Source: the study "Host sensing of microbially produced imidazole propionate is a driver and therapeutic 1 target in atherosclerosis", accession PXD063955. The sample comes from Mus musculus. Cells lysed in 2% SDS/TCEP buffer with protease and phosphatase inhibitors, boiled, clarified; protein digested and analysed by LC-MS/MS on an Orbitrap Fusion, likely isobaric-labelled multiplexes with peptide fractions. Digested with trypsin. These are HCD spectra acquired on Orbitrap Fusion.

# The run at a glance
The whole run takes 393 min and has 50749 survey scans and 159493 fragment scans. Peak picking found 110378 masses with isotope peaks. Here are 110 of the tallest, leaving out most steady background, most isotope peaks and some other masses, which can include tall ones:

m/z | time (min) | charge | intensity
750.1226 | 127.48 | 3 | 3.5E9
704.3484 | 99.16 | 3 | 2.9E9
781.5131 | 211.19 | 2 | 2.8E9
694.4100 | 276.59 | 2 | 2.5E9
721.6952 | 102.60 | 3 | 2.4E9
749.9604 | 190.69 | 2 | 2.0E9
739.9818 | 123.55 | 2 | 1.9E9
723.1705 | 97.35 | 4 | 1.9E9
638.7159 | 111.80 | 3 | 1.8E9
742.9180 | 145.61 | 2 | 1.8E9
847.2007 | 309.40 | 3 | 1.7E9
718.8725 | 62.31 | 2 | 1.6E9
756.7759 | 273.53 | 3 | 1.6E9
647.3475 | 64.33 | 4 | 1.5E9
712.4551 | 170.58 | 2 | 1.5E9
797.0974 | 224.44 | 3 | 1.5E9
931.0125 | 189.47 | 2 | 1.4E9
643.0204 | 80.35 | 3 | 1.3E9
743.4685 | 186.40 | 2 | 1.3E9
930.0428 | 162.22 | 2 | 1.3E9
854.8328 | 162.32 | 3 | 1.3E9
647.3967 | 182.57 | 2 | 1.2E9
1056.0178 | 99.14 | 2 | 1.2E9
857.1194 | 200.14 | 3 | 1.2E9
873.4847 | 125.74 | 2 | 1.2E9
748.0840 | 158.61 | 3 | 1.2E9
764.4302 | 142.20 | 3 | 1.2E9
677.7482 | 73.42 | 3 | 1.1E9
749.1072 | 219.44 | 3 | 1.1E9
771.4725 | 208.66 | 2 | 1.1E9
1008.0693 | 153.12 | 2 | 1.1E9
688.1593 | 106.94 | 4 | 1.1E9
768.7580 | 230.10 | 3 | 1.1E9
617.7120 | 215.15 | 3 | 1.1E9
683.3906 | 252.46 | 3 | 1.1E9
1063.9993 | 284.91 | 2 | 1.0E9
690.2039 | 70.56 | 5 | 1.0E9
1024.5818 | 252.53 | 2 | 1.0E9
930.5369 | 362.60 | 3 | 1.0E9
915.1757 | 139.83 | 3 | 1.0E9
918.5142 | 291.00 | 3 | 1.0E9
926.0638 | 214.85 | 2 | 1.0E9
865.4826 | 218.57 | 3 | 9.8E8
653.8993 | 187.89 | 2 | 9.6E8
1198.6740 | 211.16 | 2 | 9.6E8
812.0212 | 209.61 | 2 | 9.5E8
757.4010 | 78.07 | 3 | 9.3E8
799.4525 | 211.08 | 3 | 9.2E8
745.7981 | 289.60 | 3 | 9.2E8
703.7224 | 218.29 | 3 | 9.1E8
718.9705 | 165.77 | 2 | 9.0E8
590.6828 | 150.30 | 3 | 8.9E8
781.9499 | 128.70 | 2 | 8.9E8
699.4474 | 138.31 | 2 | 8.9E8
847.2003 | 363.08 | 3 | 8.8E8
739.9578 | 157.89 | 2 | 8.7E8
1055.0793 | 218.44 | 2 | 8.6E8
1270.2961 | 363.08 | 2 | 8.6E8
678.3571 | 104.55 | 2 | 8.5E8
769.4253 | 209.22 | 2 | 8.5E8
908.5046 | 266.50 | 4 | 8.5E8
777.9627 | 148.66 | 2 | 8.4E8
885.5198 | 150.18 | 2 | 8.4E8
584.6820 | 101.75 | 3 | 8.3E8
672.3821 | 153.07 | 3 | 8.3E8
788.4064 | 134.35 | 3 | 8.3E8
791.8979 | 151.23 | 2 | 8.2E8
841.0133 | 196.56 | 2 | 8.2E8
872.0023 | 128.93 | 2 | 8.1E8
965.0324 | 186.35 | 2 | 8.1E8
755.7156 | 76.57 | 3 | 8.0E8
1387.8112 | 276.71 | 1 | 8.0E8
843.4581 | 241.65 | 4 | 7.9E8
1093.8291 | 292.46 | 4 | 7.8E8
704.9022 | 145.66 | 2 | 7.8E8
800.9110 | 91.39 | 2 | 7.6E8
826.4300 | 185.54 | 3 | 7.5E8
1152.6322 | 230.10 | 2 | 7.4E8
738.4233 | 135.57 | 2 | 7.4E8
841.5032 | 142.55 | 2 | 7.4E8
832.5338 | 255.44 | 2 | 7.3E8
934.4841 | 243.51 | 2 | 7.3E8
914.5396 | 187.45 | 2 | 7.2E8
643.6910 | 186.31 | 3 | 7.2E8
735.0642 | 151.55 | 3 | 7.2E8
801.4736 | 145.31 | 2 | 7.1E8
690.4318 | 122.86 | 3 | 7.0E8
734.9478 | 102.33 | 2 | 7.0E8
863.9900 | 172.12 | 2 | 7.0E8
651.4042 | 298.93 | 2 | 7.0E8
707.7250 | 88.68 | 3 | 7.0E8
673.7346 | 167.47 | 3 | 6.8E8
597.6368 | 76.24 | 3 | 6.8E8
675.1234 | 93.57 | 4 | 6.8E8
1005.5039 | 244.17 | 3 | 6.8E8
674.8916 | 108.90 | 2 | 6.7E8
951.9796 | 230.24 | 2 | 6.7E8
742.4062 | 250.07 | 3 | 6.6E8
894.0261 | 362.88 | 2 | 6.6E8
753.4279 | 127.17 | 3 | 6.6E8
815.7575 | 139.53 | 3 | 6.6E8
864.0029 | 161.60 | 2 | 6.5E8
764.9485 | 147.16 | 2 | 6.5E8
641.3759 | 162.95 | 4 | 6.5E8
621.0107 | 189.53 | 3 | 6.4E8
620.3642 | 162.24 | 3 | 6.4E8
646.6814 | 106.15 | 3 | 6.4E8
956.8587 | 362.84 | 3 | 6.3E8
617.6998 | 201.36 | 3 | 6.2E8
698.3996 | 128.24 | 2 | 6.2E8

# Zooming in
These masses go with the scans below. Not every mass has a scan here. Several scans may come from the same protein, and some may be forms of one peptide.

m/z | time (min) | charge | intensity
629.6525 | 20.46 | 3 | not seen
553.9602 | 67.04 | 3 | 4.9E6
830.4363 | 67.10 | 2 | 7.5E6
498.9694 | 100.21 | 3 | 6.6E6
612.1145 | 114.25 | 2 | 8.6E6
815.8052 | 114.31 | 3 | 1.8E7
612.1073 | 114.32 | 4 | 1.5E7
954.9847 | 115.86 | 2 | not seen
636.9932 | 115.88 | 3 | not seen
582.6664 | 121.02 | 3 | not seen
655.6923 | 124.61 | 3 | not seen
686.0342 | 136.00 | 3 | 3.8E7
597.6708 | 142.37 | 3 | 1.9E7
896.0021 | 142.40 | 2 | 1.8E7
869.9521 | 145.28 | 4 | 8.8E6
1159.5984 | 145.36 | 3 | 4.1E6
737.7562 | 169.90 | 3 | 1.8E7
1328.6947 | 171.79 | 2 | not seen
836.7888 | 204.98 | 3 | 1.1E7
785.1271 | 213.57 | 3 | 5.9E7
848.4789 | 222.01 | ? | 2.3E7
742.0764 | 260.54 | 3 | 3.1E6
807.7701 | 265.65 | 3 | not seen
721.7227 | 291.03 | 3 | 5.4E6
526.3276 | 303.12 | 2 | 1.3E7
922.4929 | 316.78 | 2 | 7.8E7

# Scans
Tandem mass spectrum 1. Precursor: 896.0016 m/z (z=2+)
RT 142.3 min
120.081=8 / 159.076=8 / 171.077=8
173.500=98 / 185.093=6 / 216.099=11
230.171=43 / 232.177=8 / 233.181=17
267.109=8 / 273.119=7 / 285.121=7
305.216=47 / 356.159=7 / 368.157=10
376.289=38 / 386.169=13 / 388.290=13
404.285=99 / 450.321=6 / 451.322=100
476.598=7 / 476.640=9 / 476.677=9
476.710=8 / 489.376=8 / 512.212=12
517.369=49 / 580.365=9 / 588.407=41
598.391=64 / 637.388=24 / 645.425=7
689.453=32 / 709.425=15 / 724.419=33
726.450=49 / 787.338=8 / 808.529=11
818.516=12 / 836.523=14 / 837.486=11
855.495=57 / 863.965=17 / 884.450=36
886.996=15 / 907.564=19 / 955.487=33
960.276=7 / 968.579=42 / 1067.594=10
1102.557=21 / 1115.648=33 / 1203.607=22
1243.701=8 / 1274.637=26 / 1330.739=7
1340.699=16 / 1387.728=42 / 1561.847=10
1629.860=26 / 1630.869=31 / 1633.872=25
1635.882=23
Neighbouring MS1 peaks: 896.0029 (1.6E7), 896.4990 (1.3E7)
Proposed peptide: [TMTpro]-VIATFAC[Carbamidomethyl]SGEK[TMTpro] 0.99
From: 4-trimethylaminobutyraldehyde dehydrogenase (Aldh9a1, Q9JLJ2)
Fragment assignments: {"120.08": "imm(F)", "305.22": "tag ion", "376.29": "a1+", "404.29": "b1+", "451.32": "y1+", "489.38": "a2+", "517.37": "b2+", "580.37": "y2+", "588.41": "b3+", "637.39": "y3+", "689.45": "b4+", "724.42": "y4+", "808.53": "a5+", "818.52": "b5-H2O+", "836.52": "b5+", "884.45": "y5+", "887.00": "precursor-H2O++", "907.56": "b6+", "955.49": "y6+", "1067.59": "b7+", "1102.56": "y7+", "1203.61": "y8+", "1274.64": "y9+", "1340.70": "b10+", "1387.73": "y10+"}

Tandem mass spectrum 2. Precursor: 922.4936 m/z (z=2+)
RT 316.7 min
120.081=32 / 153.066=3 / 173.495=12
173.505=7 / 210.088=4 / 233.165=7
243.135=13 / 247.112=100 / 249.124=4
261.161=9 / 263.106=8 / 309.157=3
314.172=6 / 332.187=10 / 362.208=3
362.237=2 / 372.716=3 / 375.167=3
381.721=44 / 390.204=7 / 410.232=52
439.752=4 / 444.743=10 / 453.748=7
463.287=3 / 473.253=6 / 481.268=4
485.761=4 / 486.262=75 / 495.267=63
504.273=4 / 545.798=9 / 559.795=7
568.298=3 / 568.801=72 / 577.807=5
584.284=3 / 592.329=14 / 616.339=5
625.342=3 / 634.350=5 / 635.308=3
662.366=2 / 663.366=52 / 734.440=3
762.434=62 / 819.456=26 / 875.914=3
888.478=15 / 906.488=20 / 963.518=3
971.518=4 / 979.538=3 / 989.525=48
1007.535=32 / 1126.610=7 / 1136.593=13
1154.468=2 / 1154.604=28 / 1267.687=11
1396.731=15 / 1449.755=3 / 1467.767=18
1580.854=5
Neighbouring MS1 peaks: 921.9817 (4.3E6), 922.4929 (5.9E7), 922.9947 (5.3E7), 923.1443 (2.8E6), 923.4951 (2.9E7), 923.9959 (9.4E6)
Proposed peptide: no reliable match

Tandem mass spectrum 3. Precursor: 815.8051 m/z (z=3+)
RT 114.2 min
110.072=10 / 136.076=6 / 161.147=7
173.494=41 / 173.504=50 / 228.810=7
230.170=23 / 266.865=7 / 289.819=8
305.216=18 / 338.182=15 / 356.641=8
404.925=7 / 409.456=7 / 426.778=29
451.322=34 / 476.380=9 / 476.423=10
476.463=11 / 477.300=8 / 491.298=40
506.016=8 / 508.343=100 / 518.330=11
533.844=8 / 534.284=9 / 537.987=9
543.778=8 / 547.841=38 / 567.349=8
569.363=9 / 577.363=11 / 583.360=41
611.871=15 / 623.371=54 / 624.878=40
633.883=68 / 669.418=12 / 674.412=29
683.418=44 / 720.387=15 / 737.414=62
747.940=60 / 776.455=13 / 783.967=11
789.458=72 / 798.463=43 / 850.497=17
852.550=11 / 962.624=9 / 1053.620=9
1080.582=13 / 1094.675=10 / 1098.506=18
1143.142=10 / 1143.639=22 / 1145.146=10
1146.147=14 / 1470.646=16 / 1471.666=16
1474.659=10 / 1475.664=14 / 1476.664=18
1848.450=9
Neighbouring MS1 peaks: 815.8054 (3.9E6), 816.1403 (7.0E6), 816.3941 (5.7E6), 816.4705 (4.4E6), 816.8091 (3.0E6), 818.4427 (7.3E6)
Proposed peptide: [TMTpro]-K[TMTpro]DEIATVETINN[Deamidated]GK[TMTpro] 0.99
From: 4-trimethylaminobutyraldehyde dehydrogenase (Aldh9a1, Q9JLJ2)
Fragment assignments: {"305.22": "tag ion", "426.78": "b2++", "451.32": "y1+", "491.30": "b3++", "508.34": "y2+", "547.84": "b4++", "583.36": "b5++", "623.37": "y3+", "624.88": "b6-H2O++", "633.88": "b6++", "674.41": "b7-H2O++", "683.42": "b7++", "720.39": "y4-NH3+", "737.41": "y4+", "747.94": "b8++", "789.46": "b9-H2O++", "798.46": "b9++", "850.50": "y5+", "852.55": "b2+", "1080.58": "y7+", "1094.68": "b4+"}

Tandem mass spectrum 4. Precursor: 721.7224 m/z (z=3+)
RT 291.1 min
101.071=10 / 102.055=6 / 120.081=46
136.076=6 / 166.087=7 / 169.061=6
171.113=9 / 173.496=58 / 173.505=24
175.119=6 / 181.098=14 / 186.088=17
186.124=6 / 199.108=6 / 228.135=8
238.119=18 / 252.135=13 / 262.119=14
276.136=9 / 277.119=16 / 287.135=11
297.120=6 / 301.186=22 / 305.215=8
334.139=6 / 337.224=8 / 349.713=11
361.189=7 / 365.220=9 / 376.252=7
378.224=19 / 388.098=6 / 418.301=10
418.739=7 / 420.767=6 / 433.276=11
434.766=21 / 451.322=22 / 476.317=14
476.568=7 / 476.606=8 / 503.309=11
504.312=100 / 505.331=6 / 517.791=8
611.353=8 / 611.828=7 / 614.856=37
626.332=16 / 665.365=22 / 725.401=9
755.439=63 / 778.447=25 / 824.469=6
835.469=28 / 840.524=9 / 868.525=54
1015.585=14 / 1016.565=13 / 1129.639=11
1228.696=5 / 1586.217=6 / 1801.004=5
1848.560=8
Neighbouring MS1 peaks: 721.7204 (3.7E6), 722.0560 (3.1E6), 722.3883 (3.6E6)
Proposed peptide: [TMTpro]-AGAPPGLFNVVQGGAATGQF 0.90
From: 4-trimethylaminobutyraldehyde dehydrogenase (Aldh9a1, Q9JLJ2)
Fragment assignments: {"101.07": "imm(Q)", "120.08": "imm(F)", "166.09": "y1+", "186.09": "int. GGA", "252.14": "int. PPG", "276.14": "y2-H2O+", "277.12": "y2-NH3+", "287.14": "int. TGQ", "305.22": "tag ion", "334.14": "y3-NH3+", "361.19": "int. FNV", "365.22": "int. PPGL", "376.25": "b1+", "433.28": "b2+", "476.32": "a3+", "504.31": "b3+", "626.33": "int. PPGLFN", "755.44": "b6+", "840.52": "a7+", "868.53": "b7+", "1015.59": "b8+", "1129.64": "b9+", "1228.70": "b10+"}

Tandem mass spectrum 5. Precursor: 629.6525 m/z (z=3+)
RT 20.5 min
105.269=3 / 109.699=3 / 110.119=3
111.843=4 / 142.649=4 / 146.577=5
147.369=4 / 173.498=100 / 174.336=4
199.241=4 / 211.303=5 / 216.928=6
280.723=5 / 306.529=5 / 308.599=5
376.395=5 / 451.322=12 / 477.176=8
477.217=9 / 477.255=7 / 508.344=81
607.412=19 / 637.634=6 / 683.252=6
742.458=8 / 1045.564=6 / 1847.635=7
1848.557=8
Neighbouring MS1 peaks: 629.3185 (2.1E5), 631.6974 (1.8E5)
Proposed peptide: no peptide assigned

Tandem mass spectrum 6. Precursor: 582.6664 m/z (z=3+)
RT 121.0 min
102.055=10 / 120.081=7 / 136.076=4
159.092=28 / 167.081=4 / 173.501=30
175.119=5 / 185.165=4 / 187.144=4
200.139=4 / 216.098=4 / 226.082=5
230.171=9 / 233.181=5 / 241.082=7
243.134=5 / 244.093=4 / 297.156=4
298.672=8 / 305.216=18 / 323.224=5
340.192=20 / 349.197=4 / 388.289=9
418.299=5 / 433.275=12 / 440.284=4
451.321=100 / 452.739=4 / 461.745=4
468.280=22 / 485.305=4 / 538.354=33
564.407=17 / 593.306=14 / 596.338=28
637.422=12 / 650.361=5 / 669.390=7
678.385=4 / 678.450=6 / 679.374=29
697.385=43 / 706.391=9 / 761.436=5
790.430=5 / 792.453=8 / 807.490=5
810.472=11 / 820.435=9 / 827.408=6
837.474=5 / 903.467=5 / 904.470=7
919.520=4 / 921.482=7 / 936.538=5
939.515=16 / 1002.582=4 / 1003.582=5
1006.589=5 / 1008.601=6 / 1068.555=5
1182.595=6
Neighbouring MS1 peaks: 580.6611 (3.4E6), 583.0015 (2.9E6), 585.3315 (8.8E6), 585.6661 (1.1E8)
Proposed peptide: [TMTpro]-YQTIEENIK[TMTpro] 0.99
From: Integral membrane protein 2B (Itm2b, O89051)
Fragment assignments: {"102.06": "imm(E)", "136.08": "imm(Y)", "216.10": "int. EN-CO", "226.08": "int. EN-H2O", "243.13": "int. IE", "244.09": "int. EN", "305.22": "tag ion", "440.28": "a1+", "451.32": "y1+", "468.28": "b1+", "564.41": "y2+", "596.34": "b2+", "669.39": "a3+", "678.45": "y3+", "679.37": "b3-H2O+", "697.39": "b3+", "792.45": "b4-H2O+", "807.49": "y4+", "810.47": "b4+", "936.54": "y5+", "939.52": "b5+", "1068.56": "b6+", "1182.60": "b7+"}

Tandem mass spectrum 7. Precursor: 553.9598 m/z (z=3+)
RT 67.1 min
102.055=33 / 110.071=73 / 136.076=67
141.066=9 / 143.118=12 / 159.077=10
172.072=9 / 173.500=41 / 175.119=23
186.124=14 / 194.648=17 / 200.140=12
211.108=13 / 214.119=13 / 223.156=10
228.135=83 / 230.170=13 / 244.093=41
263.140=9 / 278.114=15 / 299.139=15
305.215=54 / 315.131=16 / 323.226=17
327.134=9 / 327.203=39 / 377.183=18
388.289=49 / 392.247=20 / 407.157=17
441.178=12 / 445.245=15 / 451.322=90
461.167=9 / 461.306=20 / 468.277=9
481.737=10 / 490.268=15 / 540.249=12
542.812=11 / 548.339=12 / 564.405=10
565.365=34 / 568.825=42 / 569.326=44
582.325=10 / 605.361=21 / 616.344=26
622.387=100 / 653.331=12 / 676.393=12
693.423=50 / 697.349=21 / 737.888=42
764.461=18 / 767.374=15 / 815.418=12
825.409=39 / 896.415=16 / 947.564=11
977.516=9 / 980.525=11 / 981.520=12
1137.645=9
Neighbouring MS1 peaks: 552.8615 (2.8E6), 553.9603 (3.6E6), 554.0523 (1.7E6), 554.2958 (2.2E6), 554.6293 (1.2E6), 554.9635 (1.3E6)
Proposed peptide: INVYYNEAAGNK[TMTpro] 0.99
From: Tubulin beta-2A chain (Tubb2a, Q7TMM9)
Fragment assignments: {"102.06": "imm(E)", "136.08": "imm(Y)", "200.14": "a2+", "211.11": "b2-NH3+", "228.14": "b2+", "305.22": "tag ion", "315.13": "int. NEA", "327.20": "b3+", "377.18": "int. NVY", "407.16": "int. YNE", "441.18": "int. YYN", "451.32": "y1+", "490.27": "b4+", "540.25": "int. NVYY", "548.34": "y2-NH3+", "565.37": "y2+", "605.36": "y3-NH3+", "622.39": "y3+", "653.33": "b5+", "676.39": "y4-NH3+", "693.42": "y4+", "764.46": "y5+", "767.37": "b6+", "896.42": "b7+"}

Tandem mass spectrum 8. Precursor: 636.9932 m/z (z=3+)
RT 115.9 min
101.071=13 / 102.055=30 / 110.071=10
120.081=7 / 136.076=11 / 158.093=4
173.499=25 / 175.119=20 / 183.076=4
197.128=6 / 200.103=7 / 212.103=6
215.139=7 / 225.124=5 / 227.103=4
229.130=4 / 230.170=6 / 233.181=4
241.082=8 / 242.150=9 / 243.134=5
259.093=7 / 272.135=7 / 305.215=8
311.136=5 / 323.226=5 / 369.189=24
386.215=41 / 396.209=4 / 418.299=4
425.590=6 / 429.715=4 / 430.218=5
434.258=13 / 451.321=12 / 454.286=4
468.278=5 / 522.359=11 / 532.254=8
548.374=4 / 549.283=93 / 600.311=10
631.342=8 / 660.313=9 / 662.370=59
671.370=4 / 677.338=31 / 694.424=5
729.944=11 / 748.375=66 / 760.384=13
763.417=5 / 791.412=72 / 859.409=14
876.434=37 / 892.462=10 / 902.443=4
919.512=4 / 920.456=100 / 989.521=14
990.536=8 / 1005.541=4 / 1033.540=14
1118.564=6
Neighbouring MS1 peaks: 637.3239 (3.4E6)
Proposed peptide: [TMTpro]-EDLEELQAQYPNR 0.99
From: NADH-cytochrome b5 reductase 1 (Cyb5r1, Q9DB73)
Fragment assignments: {"101.07": "imm(Q)", "102.06": "imm(E)", "136.08": "imm(Y)", "158.09": "y1-NH3+", "175.12": "y1+", "200.10": "int. QA", "212.10": "int. PN", "215.14": "int. LE-CO", "225.12": "int. LE-H2O", "241.08": "int. EE-H2O", "242.15": "int. LQ", "243.13": "int. LE", "259.09": "int. EE", "272.14": "y2-NH3+", "305.22": "tag ion", "369.19": "y3-NH3+", "386.22": "y3+", "434.26": "b1+", "532.25": "y4-NH3+", "549.28": "b2+", "660.31": "y5-NH3+", "662.37": "b3+", "677.34": "y5+", "748.38": "y6+", "763.42": "a4+", "791.41": "b4+", "859.41": "y7-NH3+", "876.43": "y7+", "892.46": "a5+", "902.44": "b5-H2O+", "920.46": "b5+", "989.52": "y8+", "1005.54": "a6+", "1033.54": "b6+", "1118.56": "y9+"}

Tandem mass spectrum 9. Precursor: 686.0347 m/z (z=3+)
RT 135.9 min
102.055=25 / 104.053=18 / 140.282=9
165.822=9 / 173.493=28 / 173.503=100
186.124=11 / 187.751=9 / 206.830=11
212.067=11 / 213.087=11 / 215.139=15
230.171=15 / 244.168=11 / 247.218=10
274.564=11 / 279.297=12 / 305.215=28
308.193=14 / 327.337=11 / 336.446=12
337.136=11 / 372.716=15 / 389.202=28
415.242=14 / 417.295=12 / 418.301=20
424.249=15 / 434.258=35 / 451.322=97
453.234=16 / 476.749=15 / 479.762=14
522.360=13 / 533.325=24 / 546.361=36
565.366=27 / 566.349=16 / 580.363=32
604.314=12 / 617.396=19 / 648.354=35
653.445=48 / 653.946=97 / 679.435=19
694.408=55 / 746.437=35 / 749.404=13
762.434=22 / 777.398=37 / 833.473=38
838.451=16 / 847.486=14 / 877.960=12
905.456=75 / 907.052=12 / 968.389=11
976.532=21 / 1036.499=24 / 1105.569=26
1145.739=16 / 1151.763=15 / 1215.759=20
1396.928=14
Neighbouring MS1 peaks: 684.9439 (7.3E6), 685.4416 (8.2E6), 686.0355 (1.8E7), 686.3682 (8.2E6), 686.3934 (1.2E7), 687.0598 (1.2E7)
Proposed peptide: [TMTpro]-LQAETEELEEEK[TMTpro] 0.99
From: Fos-related antigen 2 (Fosl2, P47930)
Fragment assignments: {"102.06": "imm(E)", "305.22": "tag ion", "418.30": "b1+", "451.32": "y1+", "546.36": "b2+", "580.36": "y2+", "617.40": "b3+", "746.44": "b4+", "838.45": "y4+", "847.49": "b5+", "976.53": "b6+", "1105.57": "b7+"}

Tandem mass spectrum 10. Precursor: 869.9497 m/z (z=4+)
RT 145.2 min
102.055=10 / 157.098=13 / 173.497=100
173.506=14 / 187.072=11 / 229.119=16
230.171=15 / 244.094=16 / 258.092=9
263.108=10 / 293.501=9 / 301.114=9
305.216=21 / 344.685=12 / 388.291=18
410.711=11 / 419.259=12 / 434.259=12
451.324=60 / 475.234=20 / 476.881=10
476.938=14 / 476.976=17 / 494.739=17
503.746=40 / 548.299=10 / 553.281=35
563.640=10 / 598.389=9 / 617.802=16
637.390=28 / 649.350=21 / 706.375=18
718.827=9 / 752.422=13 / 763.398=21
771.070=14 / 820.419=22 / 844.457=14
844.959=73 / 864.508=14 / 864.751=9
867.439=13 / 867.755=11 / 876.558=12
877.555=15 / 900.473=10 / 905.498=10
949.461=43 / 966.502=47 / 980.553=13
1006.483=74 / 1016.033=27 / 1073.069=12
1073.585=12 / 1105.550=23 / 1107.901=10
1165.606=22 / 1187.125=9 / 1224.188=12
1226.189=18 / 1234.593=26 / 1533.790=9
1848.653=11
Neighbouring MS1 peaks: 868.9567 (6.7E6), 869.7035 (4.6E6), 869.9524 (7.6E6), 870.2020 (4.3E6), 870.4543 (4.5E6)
Proposed peptide: [TMTpro]-NETGGGEGVEVLVNEPYEK[TMTpro]DDGEK[TMTpro] 0.99
From: Phosphatidylinositol transfer protein alpha isoform (Pitpna, P53810)
Fragment assignments: {"102.06": "imm(E)", "157.10": "int. GV", "187.07": "int. GE", "229.12": "int. VE", "244.09": "int. NE", "301.11": "int. GGGE", "305.22": "tag ion", "419.26": "b1+", "451.32": "y1+", "476.94": "y7+++", "548.30": "b2+", "563.64": "y9+++", "637.39": "y3+", "649.35": "b3+", "706.38": "b4+", "752.42": "y4+", "763.40": "b5+", "820.42": "b6+", "844.96": "y9++", "867.44": "y5+", "900.47": "y10-H2O++", "949.46": "b7+", "966.50": "y11++", "1006.48": "b8+", "1016.03": "y12++", "1105.55": "b9+", "1234.59": "b10+"}

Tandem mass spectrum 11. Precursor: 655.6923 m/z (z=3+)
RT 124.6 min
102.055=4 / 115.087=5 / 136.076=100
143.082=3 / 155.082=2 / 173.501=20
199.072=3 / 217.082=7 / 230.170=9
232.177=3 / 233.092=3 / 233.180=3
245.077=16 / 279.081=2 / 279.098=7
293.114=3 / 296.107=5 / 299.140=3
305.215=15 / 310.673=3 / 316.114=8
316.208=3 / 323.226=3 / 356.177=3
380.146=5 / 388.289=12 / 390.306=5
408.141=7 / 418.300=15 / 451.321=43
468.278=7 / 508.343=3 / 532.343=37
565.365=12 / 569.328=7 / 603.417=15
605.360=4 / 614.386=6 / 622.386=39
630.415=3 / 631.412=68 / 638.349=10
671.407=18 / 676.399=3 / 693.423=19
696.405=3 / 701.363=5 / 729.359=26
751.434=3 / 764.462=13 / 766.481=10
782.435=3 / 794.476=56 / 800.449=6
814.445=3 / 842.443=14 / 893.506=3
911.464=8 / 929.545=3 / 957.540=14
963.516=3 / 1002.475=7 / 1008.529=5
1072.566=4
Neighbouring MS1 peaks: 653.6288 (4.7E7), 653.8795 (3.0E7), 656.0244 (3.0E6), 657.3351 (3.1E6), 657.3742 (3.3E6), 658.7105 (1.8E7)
Compared with scan 7, this peptide measures about 305.20 Da heavier. Recurring here: that scan's y1+, y2+, y3+, y4+ and y5+. Shifted by that mass: that scan's b6+ to 1072.57.
Proposed peptide: [TMTpro]-INVYYN[Deamidated]EAAGNK[TMTpro] 0.99
From: Tubulin beta-2A chain (Tubb2a, Q7TMM9)
Fragment assignments: {"102.06": "imm(E)", "115.09": "int. AA-CO", "136.08": "imm(Y)", "143.08": "int. AA", "217.08": "int. N[Deamidated]E-CO", "245.08": "int. N[Deamidated]E", "279.10": "int. YN[Deamidated]", "305.22": "tag ion", "316.11": "int. N[Deamidated]EA", "390.31": "a1+", "408.14": "int. YN[Deamidated]E", "418.30": "b1+", "451.32": "y1+", "532.34": "b2+", "565.37": "y2+", "603.42": "a3+", "605.36": "y3-NH3+", "614.39": "b3-NH3+", "622.39": "y3+", "631.41": "b3+", "676.40": "y4-NH3+", "693.42": "y4+", "764.46": "y5+", "766.48": "a4+", "794.48": "b4+", "893.51": "y6+", "929.55": "a5+", "957.54": "b5+", "1008.53": "y7+", "1072.57": "b6+"}

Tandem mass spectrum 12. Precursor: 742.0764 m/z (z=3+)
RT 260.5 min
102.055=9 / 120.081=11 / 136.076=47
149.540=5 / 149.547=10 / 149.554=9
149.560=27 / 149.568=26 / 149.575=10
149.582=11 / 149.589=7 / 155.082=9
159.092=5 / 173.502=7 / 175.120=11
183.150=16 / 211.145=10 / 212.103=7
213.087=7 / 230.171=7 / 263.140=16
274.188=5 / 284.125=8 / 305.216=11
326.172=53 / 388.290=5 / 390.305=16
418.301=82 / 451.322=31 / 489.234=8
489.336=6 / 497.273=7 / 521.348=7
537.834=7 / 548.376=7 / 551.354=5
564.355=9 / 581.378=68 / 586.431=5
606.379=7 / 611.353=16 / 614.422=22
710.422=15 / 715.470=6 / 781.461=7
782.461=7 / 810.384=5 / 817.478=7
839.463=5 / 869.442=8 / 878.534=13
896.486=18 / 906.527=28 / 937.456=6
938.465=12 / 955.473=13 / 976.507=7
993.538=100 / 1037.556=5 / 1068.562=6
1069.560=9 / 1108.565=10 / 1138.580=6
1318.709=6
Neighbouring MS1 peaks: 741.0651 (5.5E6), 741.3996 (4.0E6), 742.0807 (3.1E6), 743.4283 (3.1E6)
Proposed peptide: [TMTpro]-LPVEYPLDPGEEPPIVR 0.99
From: FERM domain-containing protein 4A (Frmd4a, Q8BIE6)
Fragment assignments: {"102.06": "imm(E)", "136.08": "imm(Y)", "155.08": "int. PG", "175.12": "y1+", "183.15": "int. PL-CO", "211.15": "int. PL", "213.09": "int. DP", "274.19": "y2+", "284.13": "int. PGE", "305.22": "tag ion", "326.17": "int. PVE", "390.31": "a1+", "418.30": "b1+", "489.23": "int. PVEY", "497.27": "y9++", "564.36": "y5-NH3+", "581.38": "y5+", "586.43": "a3+", "614.42": "b3+", "710.42": "y6+", "839.46": "y7+", "878.53": "a5+", "896.49": "y8+", "906.53": "b5+", "976.51": "y9-NH3+", "993.54": "y9+", "1108.57": "y10+", "1318.71": "y12+"}

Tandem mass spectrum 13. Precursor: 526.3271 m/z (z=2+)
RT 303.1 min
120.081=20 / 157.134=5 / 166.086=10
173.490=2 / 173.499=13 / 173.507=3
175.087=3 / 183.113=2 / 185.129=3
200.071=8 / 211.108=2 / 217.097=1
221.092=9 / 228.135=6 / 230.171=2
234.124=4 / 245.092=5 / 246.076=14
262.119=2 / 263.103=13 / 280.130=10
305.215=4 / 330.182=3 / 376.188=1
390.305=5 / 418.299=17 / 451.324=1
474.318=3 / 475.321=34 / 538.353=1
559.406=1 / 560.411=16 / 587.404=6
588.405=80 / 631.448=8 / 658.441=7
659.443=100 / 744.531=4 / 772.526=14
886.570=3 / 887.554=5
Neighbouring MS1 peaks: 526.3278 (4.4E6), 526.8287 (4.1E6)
Proposed peptide: [TMTpro]-IAVLANF 0.50
Fragment assignments: {"120.08": "imm(F)", "157.13": "int. LA-CO", "166.09": "y1+", "185.13": "int. LA", "262.12": "y2-H2O+", "263.10": "y2-NH3+", "280.13": "y2+", "305.22": "tag ion", "390.31": "a1+", "418.30": "b1+", "560.41": "a3+", "588.41": "b3+", "744.53": "a5+", "772.53": "b5+", "886.57": "b6+"}

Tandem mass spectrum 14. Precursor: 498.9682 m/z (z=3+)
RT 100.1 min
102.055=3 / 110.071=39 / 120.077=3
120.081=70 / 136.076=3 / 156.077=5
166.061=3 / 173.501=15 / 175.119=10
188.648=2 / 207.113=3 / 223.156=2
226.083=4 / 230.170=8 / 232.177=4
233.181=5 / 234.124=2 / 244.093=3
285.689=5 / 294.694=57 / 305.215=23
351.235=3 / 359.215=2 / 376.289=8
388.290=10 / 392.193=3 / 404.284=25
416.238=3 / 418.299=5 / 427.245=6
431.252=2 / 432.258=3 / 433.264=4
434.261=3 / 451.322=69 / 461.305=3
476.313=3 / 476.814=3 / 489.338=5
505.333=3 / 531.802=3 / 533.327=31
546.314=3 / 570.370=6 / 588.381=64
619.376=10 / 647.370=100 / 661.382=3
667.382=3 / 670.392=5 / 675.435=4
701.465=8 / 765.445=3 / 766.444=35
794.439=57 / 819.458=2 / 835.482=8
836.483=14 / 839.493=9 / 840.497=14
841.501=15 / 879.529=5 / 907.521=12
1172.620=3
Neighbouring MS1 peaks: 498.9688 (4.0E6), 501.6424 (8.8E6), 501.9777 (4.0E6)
Proposed peptide: [TMTpro]-VENFIHK[TMTpro] 0.99
From: Phosphatidylinositol transfer protein alpha isoform (Pitpna, P53810)
Fragment assignments: {"102.06": "imm(E)", "110.07": "imm(H)", "120.08": "imm(F)", "226.08": "int. EN-H2O", "244.09": "int. EN", "294.69": "y2++", "305.22": "tag ion", "351.24": "y3++", "376.29": "a1+", "404.28": "b1+", "451.32": "y1+", "505.33": "a2+", "533.33": "b2+", "546.31": "y6++", "570.37": "y2-H2O+", "588.38": "y2+", "619.38": "a3+", "647.37": "b3+", "701.47": "y3+", "766.44": "a4+", "794.44": "b4+", "879.53": "a5+", "907.52": "b5+"}

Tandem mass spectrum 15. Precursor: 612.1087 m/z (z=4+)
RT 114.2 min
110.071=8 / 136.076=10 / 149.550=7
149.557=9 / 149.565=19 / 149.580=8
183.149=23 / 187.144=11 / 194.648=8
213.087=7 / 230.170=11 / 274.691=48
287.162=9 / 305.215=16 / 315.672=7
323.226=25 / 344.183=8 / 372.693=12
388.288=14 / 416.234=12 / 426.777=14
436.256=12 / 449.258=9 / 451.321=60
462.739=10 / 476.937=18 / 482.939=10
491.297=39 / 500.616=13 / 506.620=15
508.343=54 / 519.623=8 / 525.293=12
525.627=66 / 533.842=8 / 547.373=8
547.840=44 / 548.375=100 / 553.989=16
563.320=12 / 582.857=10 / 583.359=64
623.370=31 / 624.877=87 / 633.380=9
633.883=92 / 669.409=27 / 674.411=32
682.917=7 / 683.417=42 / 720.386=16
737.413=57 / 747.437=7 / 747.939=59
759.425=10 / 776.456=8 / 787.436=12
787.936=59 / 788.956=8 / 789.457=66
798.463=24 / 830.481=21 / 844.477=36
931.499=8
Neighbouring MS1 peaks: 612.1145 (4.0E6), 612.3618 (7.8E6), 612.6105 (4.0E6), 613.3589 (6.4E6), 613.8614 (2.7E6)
The same neutral mass as scan 3, at another charge and at about the same time. The peaks in common include scan 3's b6++, b7++, b8++, b9++, y1+, y2+, y3+ and y4+.
Proposed peptide: [TMTpro]-K[TMTpro]DEIATVETINN[Deamidated]GK[TMTpro] 0.90
From: 4-trimethylaminobutyraldehyde dehydrogenase (Aldh9a1, Q9JLJ2)
Fragment assignments: {"305.22": "tag ion", "344.18": "int. ETI", "426.78": "b2++", "451.32": "y1+", "491.30": "b3++", "508.34": "y2+", "547.84": "b4++", "583.36": "b5++", "623.37": "y3+", "624.88": "b6-H2O++", "633.88": "b6++", "674.41": "b7-H2O++", "683.42": "b7++", "720.39": "y4-NH3+", "737.41": "y4+", "747.94": "b8++", "789.46": "b9-H2O++", "798.46": "b9++"}

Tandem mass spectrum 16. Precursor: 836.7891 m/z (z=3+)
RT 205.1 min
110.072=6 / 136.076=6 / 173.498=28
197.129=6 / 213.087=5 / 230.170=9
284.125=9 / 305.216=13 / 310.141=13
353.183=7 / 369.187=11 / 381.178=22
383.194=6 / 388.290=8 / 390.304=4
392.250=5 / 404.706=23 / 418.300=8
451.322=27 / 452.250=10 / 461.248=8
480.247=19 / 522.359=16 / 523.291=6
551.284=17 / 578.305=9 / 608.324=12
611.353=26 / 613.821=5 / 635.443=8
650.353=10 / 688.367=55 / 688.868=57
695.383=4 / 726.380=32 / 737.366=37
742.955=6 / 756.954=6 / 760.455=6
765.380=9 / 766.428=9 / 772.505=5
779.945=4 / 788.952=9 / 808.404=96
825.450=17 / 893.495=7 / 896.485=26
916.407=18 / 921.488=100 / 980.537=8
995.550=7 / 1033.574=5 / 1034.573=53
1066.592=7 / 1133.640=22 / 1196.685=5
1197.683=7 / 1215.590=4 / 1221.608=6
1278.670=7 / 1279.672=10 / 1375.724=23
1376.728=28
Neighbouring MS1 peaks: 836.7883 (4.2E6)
Proposed peptide: [TMTpro]-SSEEALIVPPDAVAVDC[Carbamidomethyl]K[TMTpro] 0.99
From: Integral membrane protein 2B (Itm2b, O89051)
Fragment assignments: {"197.13": "int. VP", "213.09": "int. PD", "284.13": "int. PDA", "305.22": "tag ion", "310.14": "int. PPD", "381.18": "int. PPDA", "383.19": "int. PDAV", "392.25": "b1+", "451.32": "y1+", "480.25": "int. PPDAV", "551.28": "int. PPDAVA", "608.32": "b3+", "611.35": "y2+", "688.37": "y10++", "688.87": "y10++ isotope", "726.38": "y3+", "737.37": "b4+", "808.40": "b5+", "825.45": "y4+", "893.50": "a6+", "896.49": "y5+", "921.49": "b6+", "995.55": "y6+", "1034.57": "b7+", "1066.59": "y7+", "1133.64": "b8+", "1278.67": "y9+", "1279.67": "y9+ isotope", "1375.72": "y10+", "1376.73": "y10+ isotope"}
Further peaks fit a co-eluting peptide: [TMTpro]-LVQDYGLESEVAQHLAK[TMTpro], 3+, precursor 836.80. Ions: y2+ 522.36, y3+ 635.44, b4+ 760.46, y4+ 772.51, b6+ 980.54

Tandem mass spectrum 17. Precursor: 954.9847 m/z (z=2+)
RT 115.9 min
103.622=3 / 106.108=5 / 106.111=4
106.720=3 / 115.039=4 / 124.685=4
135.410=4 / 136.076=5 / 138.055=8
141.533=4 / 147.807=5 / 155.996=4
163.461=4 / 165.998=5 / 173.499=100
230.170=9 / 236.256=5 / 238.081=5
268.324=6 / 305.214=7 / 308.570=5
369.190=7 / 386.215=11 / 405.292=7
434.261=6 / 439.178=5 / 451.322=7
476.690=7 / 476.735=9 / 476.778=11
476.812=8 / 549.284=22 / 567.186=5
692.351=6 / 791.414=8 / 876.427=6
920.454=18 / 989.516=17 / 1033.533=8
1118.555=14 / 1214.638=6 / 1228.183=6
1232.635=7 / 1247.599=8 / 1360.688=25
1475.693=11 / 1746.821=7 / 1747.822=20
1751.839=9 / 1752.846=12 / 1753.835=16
Same neutral mass as scan 8, at another charge and at about the same time. Recurring here: scan 8's b2+, b4+, b5+, b6+, y3+, y7+, y8+ and y9+.
Proposed peptide: [TMTpro]-EDLEELQAQYPNR 0.99
From: NADH-cytochrome b5 reductase 1 (Cyb5r1, Q9DB73)
Fragment assignments: {"136.08": "imm(Y)", "305.21": "tag ion", "369.19": "y3-NH3+", "386.22": "y3+", "434.26": "b1+", "549.28": "b2+", "791.41": "b4+", "876.43": "y7+", "920.45": "b5+", "989.52": "y8+", "1033.53": "b6+", "1118.56": "y9+", "1214.64": "b8-H2O+", "1232.64": "b8+", "1247.60": "y10+", "1360.69": "b9+", "1475.69": "y12+"}

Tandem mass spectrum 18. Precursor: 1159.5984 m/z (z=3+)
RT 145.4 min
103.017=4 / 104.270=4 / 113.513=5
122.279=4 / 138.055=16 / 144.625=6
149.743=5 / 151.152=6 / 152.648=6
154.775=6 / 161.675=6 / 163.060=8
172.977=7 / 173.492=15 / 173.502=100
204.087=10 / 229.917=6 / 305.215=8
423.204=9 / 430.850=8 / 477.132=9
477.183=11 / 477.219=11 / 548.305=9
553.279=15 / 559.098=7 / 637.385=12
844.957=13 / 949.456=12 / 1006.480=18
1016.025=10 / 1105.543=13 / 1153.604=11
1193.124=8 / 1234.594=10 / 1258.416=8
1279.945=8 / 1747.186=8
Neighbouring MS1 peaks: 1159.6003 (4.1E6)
Same neutral mass as scan 10, at another charge and at about the same time. Shared peaks include that scan's b2+, b7+, b8+, b9+, b10+, y3+, y9++ and y12++.
Proposed peptide: [TMTpro]-NETGGGEGVEVLVNEPYEK[TMTpro]DDGEK[TMTpro] 0.90
From: Phosphatidylinositol transfer protein alpha isoform (Pitpna, P53810)
Fragment assignments: {"305.22": "tag ion", "548.31": "b2+", "637.39": "y3+", "844.96": "y9++", "949.46": "b7+", "1006.48": "b8+", "1016.03": "y12++", "1105.54": "b9+", "1153.60": "precursor-H2O+++", "1234.59": "b10+"}

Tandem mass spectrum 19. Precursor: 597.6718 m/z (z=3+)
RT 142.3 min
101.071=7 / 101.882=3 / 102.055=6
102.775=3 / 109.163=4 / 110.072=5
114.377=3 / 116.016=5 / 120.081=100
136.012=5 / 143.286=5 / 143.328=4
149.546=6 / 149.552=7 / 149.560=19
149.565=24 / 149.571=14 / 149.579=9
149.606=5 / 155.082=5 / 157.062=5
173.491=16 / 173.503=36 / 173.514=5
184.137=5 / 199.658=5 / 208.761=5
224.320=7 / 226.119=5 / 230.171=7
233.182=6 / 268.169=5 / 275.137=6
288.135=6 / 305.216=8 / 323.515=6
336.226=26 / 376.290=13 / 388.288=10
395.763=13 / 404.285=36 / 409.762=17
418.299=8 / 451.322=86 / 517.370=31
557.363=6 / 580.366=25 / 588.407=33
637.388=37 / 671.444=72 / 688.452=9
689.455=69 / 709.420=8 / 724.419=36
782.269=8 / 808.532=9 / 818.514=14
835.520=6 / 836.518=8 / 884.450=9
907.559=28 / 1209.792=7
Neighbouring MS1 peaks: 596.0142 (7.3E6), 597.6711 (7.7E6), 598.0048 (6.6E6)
The same neutral mass as scan 1, in a different charge state and at about the same time. Recurring here: that scan's b4+, b5+, b6+, y1+, y2+, y3+, y4+ and y5+.
Proposed peptide: [TMTpro]-VIATFAC[Carbamidomethyl]SGEK[TMTpro] 0.99
From: 4-trimethylaminobutyraldehyde dehydrogenase (Aldh9a1, Q9JLJ2)
Fragment assignments: {"102.06": "imm(E)", "120.08": "imm(F)", "305.22": "tag ion", "376.29": "a1+", "404.29": "b1+", "451.32": "y1+", "517.37": "b2+", "580.37": "y2+", "588.41": "b3+", "637.39": "y3+", "671.44": "b4-H2O+", "689.46": "b4+", "724.42": "y4+", "808.53": "a5+", "818.51": "b5-H2O+", "836.52": "b5+", "884.45": "y5+", "907.56": "b6+"}

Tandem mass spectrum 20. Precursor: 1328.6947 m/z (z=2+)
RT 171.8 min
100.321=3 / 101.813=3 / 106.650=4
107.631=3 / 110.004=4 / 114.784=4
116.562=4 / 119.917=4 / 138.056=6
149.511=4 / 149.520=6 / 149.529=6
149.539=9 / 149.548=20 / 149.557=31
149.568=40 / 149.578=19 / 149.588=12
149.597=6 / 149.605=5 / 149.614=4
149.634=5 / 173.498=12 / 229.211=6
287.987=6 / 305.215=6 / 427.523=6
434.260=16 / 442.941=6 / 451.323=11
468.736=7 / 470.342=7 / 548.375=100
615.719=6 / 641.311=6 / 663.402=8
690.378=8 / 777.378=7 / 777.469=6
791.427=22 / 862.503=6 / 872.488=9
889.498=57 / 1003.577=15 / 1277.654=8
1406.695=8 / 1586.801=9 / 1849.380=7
Proposed peptide: [TMTpro]-EQGATVLC[Carbamidomethyl]GGEVYVPEDPK[TMTpro] 0.99
From: 4-trimethylaminobutyraldehyde dehydrogenase (Aldh9a1, Q9JLJ2)
Fragment assignments: {"305.22": "tag ion", "434.26": "b1+", "451.32": "y1+", "548.38": "y2+", "663.40": "y3+", "690.38": "b4+", "791.43": "b5+", "872.49": "b6-H2O+", "889.50": "y5+", "1003.58": "b7+", "1277.65": "b10+", "1406.70": "b11+"}

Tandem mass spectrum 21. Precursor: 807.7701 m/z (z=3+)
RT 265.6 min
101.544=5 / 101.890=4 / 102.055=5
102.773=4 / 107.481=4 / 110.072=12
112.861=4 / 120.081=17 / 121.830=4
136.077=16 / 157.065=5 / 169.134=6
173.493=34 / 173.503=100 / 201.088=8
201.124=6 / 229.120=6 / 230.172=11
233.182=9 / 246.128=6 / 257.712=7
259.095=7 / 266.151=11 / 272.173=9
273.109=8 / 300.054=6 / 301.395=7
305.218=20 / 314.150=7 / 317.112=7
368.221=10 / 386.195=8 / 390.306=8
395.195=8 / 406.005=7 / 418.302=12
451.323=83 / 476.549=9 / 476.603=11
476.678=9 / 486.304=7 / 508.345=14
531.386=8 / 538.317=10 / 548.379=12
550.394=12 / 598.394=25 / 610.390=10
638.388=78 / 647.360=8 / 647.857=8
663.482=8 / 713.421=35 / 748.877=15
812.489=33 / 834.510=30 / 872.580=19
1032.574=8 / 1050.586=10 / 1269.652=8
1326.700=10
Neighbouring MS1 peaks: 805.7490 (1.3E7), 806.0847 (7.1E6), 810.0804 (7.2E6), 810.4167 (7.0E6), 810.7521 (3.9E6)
Proposed peptide: [TMTpro]-SFVPVSEATNC[Carbamidomethyl]LVDFK[TMTpro] 0.90
From: BRCA1-A complex subunit RAP80 (Uimc1, Q5U5Q9)
Fragment assignments: {"102.06": "imm(E)", "120.08": "imm(F)", "305.22": "tag ion", "451.32": "y1+", "598.39": "y2+", "610.39": "a3+", "638.39": "b3+", "713.42": "y3+", "812.49": "y4+", "834.51": "b5+", "1032.57": "b7-H2O+", "1050.59": "b7+"}

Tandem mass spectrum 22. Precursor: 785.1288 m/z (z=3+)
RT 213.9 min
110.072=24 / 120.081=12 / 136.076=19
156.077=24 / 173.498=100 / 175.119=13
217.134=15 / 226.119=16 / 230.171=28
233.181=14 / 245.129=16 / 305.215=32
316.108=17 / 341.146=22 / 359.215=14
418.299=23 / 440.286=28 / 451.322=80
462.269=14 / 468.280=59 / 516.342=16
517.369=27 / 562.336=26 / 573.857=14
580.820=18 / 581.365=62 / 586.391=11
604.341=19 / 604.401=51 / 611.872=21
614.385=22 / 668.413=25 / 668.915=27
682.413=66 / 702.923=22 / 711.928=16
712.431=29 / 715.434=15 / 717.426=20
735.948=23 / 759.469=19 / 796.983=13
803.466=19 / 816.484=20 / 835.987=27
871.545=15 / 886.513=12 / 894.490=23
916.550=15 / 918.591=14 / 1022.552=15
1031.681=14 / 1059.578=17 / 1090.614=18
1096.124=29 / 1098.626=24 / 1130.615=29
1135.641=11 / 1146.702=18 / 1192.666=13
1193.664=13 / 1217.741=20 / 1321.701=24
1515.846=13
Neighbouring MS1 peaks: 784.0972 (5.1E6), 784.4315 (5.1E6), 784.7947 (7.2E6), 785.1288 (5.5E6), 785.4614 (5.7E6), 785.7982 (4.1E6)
Proposed peptide: [TMTpro]-YLTVAAIFRGRMSMK[TMTpro] via the M+1 peak 0.35
From: Tubulin beta-2A chain (Tubb2a, Q7TMM9) (or a close relative), if the peptide is right
Fragment assignments: {"120.08": "imm(F)", "136.08": "imm(Y)", "305.22": "tag ion", "440.29": "a1+", "451.32": "y1+", "468.28": "b1+", "581.37": "b2+", "682.41": "b3+", "835.99": "y12++", "886.51": "y13++"}

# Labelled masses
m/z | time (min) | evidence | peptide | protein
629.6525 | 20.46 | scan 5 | unknown | -
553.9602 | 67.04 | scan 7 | INVYYNEAAGNK[TMTpro] | Tubb2a
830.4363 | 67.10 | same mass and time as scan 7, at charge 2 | INVYYNEAAGNK[TMTpro] | Tubb2a
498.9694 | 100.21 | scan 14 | [TMTpro]-VENFIHK[TMTpro] | Pitpna
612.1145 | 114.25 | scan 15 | [TMTpro]-K[TMTpro]DEIATVETINN[Deamidated]GK[TMTpro] | Aldh9a1
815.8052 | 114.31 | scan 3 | [TMTpro]-K[TMTpro]DEIATVETINN[Deamidated]GK[TMTpro] | Aldh9a1
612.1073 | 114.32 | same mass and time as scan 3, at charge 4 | [TMTpro]-K[TMTpro]DEIATVETINN[Deamidated]GK[TMTpro] | Aldh9a1
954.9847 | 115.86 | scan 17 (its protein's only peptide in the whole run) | [TMTpro]-EDLEELQAQYPNR | Cyb5r1 (rests on one peptide)
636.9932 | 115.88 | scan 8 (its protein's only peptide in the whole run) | [TMTpro]-EDLEELQAQYPNR | Cyb5r1 (rests on one peptide)
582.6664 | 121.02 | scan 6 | [TMTpro]-YQTIEENIK[TMTpro] | Itm2b
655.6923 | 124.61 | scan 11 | [TMTpro]-INVYYN[Deamidated]EAAGNK[TMTpro] | Tubb2a
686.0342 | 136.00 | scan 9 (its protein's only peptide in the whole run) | [TMTpro]-LQAETEELEEEK[TMTpro] | Fosl2 (rests on one peptide)
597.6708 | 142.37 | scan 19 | [TMTpro]-VIATFAC[Carbamidomethyl]SGEK[TMTpro] | Aldh9a1
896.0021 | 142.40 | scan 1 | [TMTpro]-VIATFAC[Carbamidomethyl]SGEK[TMTpro] | Aldh9a1
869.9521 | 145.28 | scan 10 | [TMTpro]-NETGGGEGVEVLVNEPYEK[TMTpro]DDGEK[TMTpro] | Pitpna
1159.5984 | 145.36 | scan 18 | [TMTpro]-NETGGGEGVEVLVNEPYEK[TMTpro]DDGEK[TMTpro] | Pitpna
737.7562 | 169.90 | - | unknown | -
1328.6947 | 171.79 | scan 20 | [TMTpro]-EQGATVLC[Carbamidomethyl]GGEVYVPEDPK[TMTpro] | Aldh9a1
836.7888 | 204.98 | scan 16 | [TMTpro]-SSEEALIVPPDAVAVDC[Carbamidomethyl]K[TMTpro] | Itm2b
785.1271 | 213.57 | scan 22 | [TMTpro]-YLTVAAIFRGRMSMK[TMTpro] via the M+1 peak (only a guess) | Tubb2a (or a close relative), if the peptide is right
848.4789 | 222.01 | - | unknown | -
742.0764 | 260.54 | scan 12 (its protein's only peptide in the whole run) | [TMTpro]-LPVEYPLDPGEEPPIVR | Frmd4a (rests on one peptide)
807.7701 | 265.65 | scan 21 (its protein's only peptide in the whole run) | [TMTpro]-SFVPVSEATNC[Carbamidomethyl]LVDFK[TMTpro] | Uimc1 (rests on one peptide)
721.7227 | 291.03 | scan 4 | [TMTpro]-AGAPPGLFNVVQGGAATGQF | Aldh9a1
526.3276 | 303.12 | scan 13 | [TMTpro]-IAVLANF (only a guess) | -
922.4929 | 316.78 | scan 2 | unknown | -

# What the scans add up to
- Scans 1, 3, 4, 15, 19 and 20: 4 peptides of 4-trimethylaminobutyraldehyde dehydrogenase (Aldh9a1, Q9JLJ2). These scans cover residues 39-49, 88-101, 199-218 and 348-366 of its 494 residues.
- Scans 6 and 16: 2 peptides of Integral membrane protein 2B (Itm2b, O89051). These scans cover residues 22-39 and 112-120 of its 266 residues.
- Scans 10, 14 and 18: 2 peptides of Phosphatidylinositol transfer protein alpha isoform (Pitpna, P53810). These scans cover residues 32-55 and 210-216 of its 271 residues.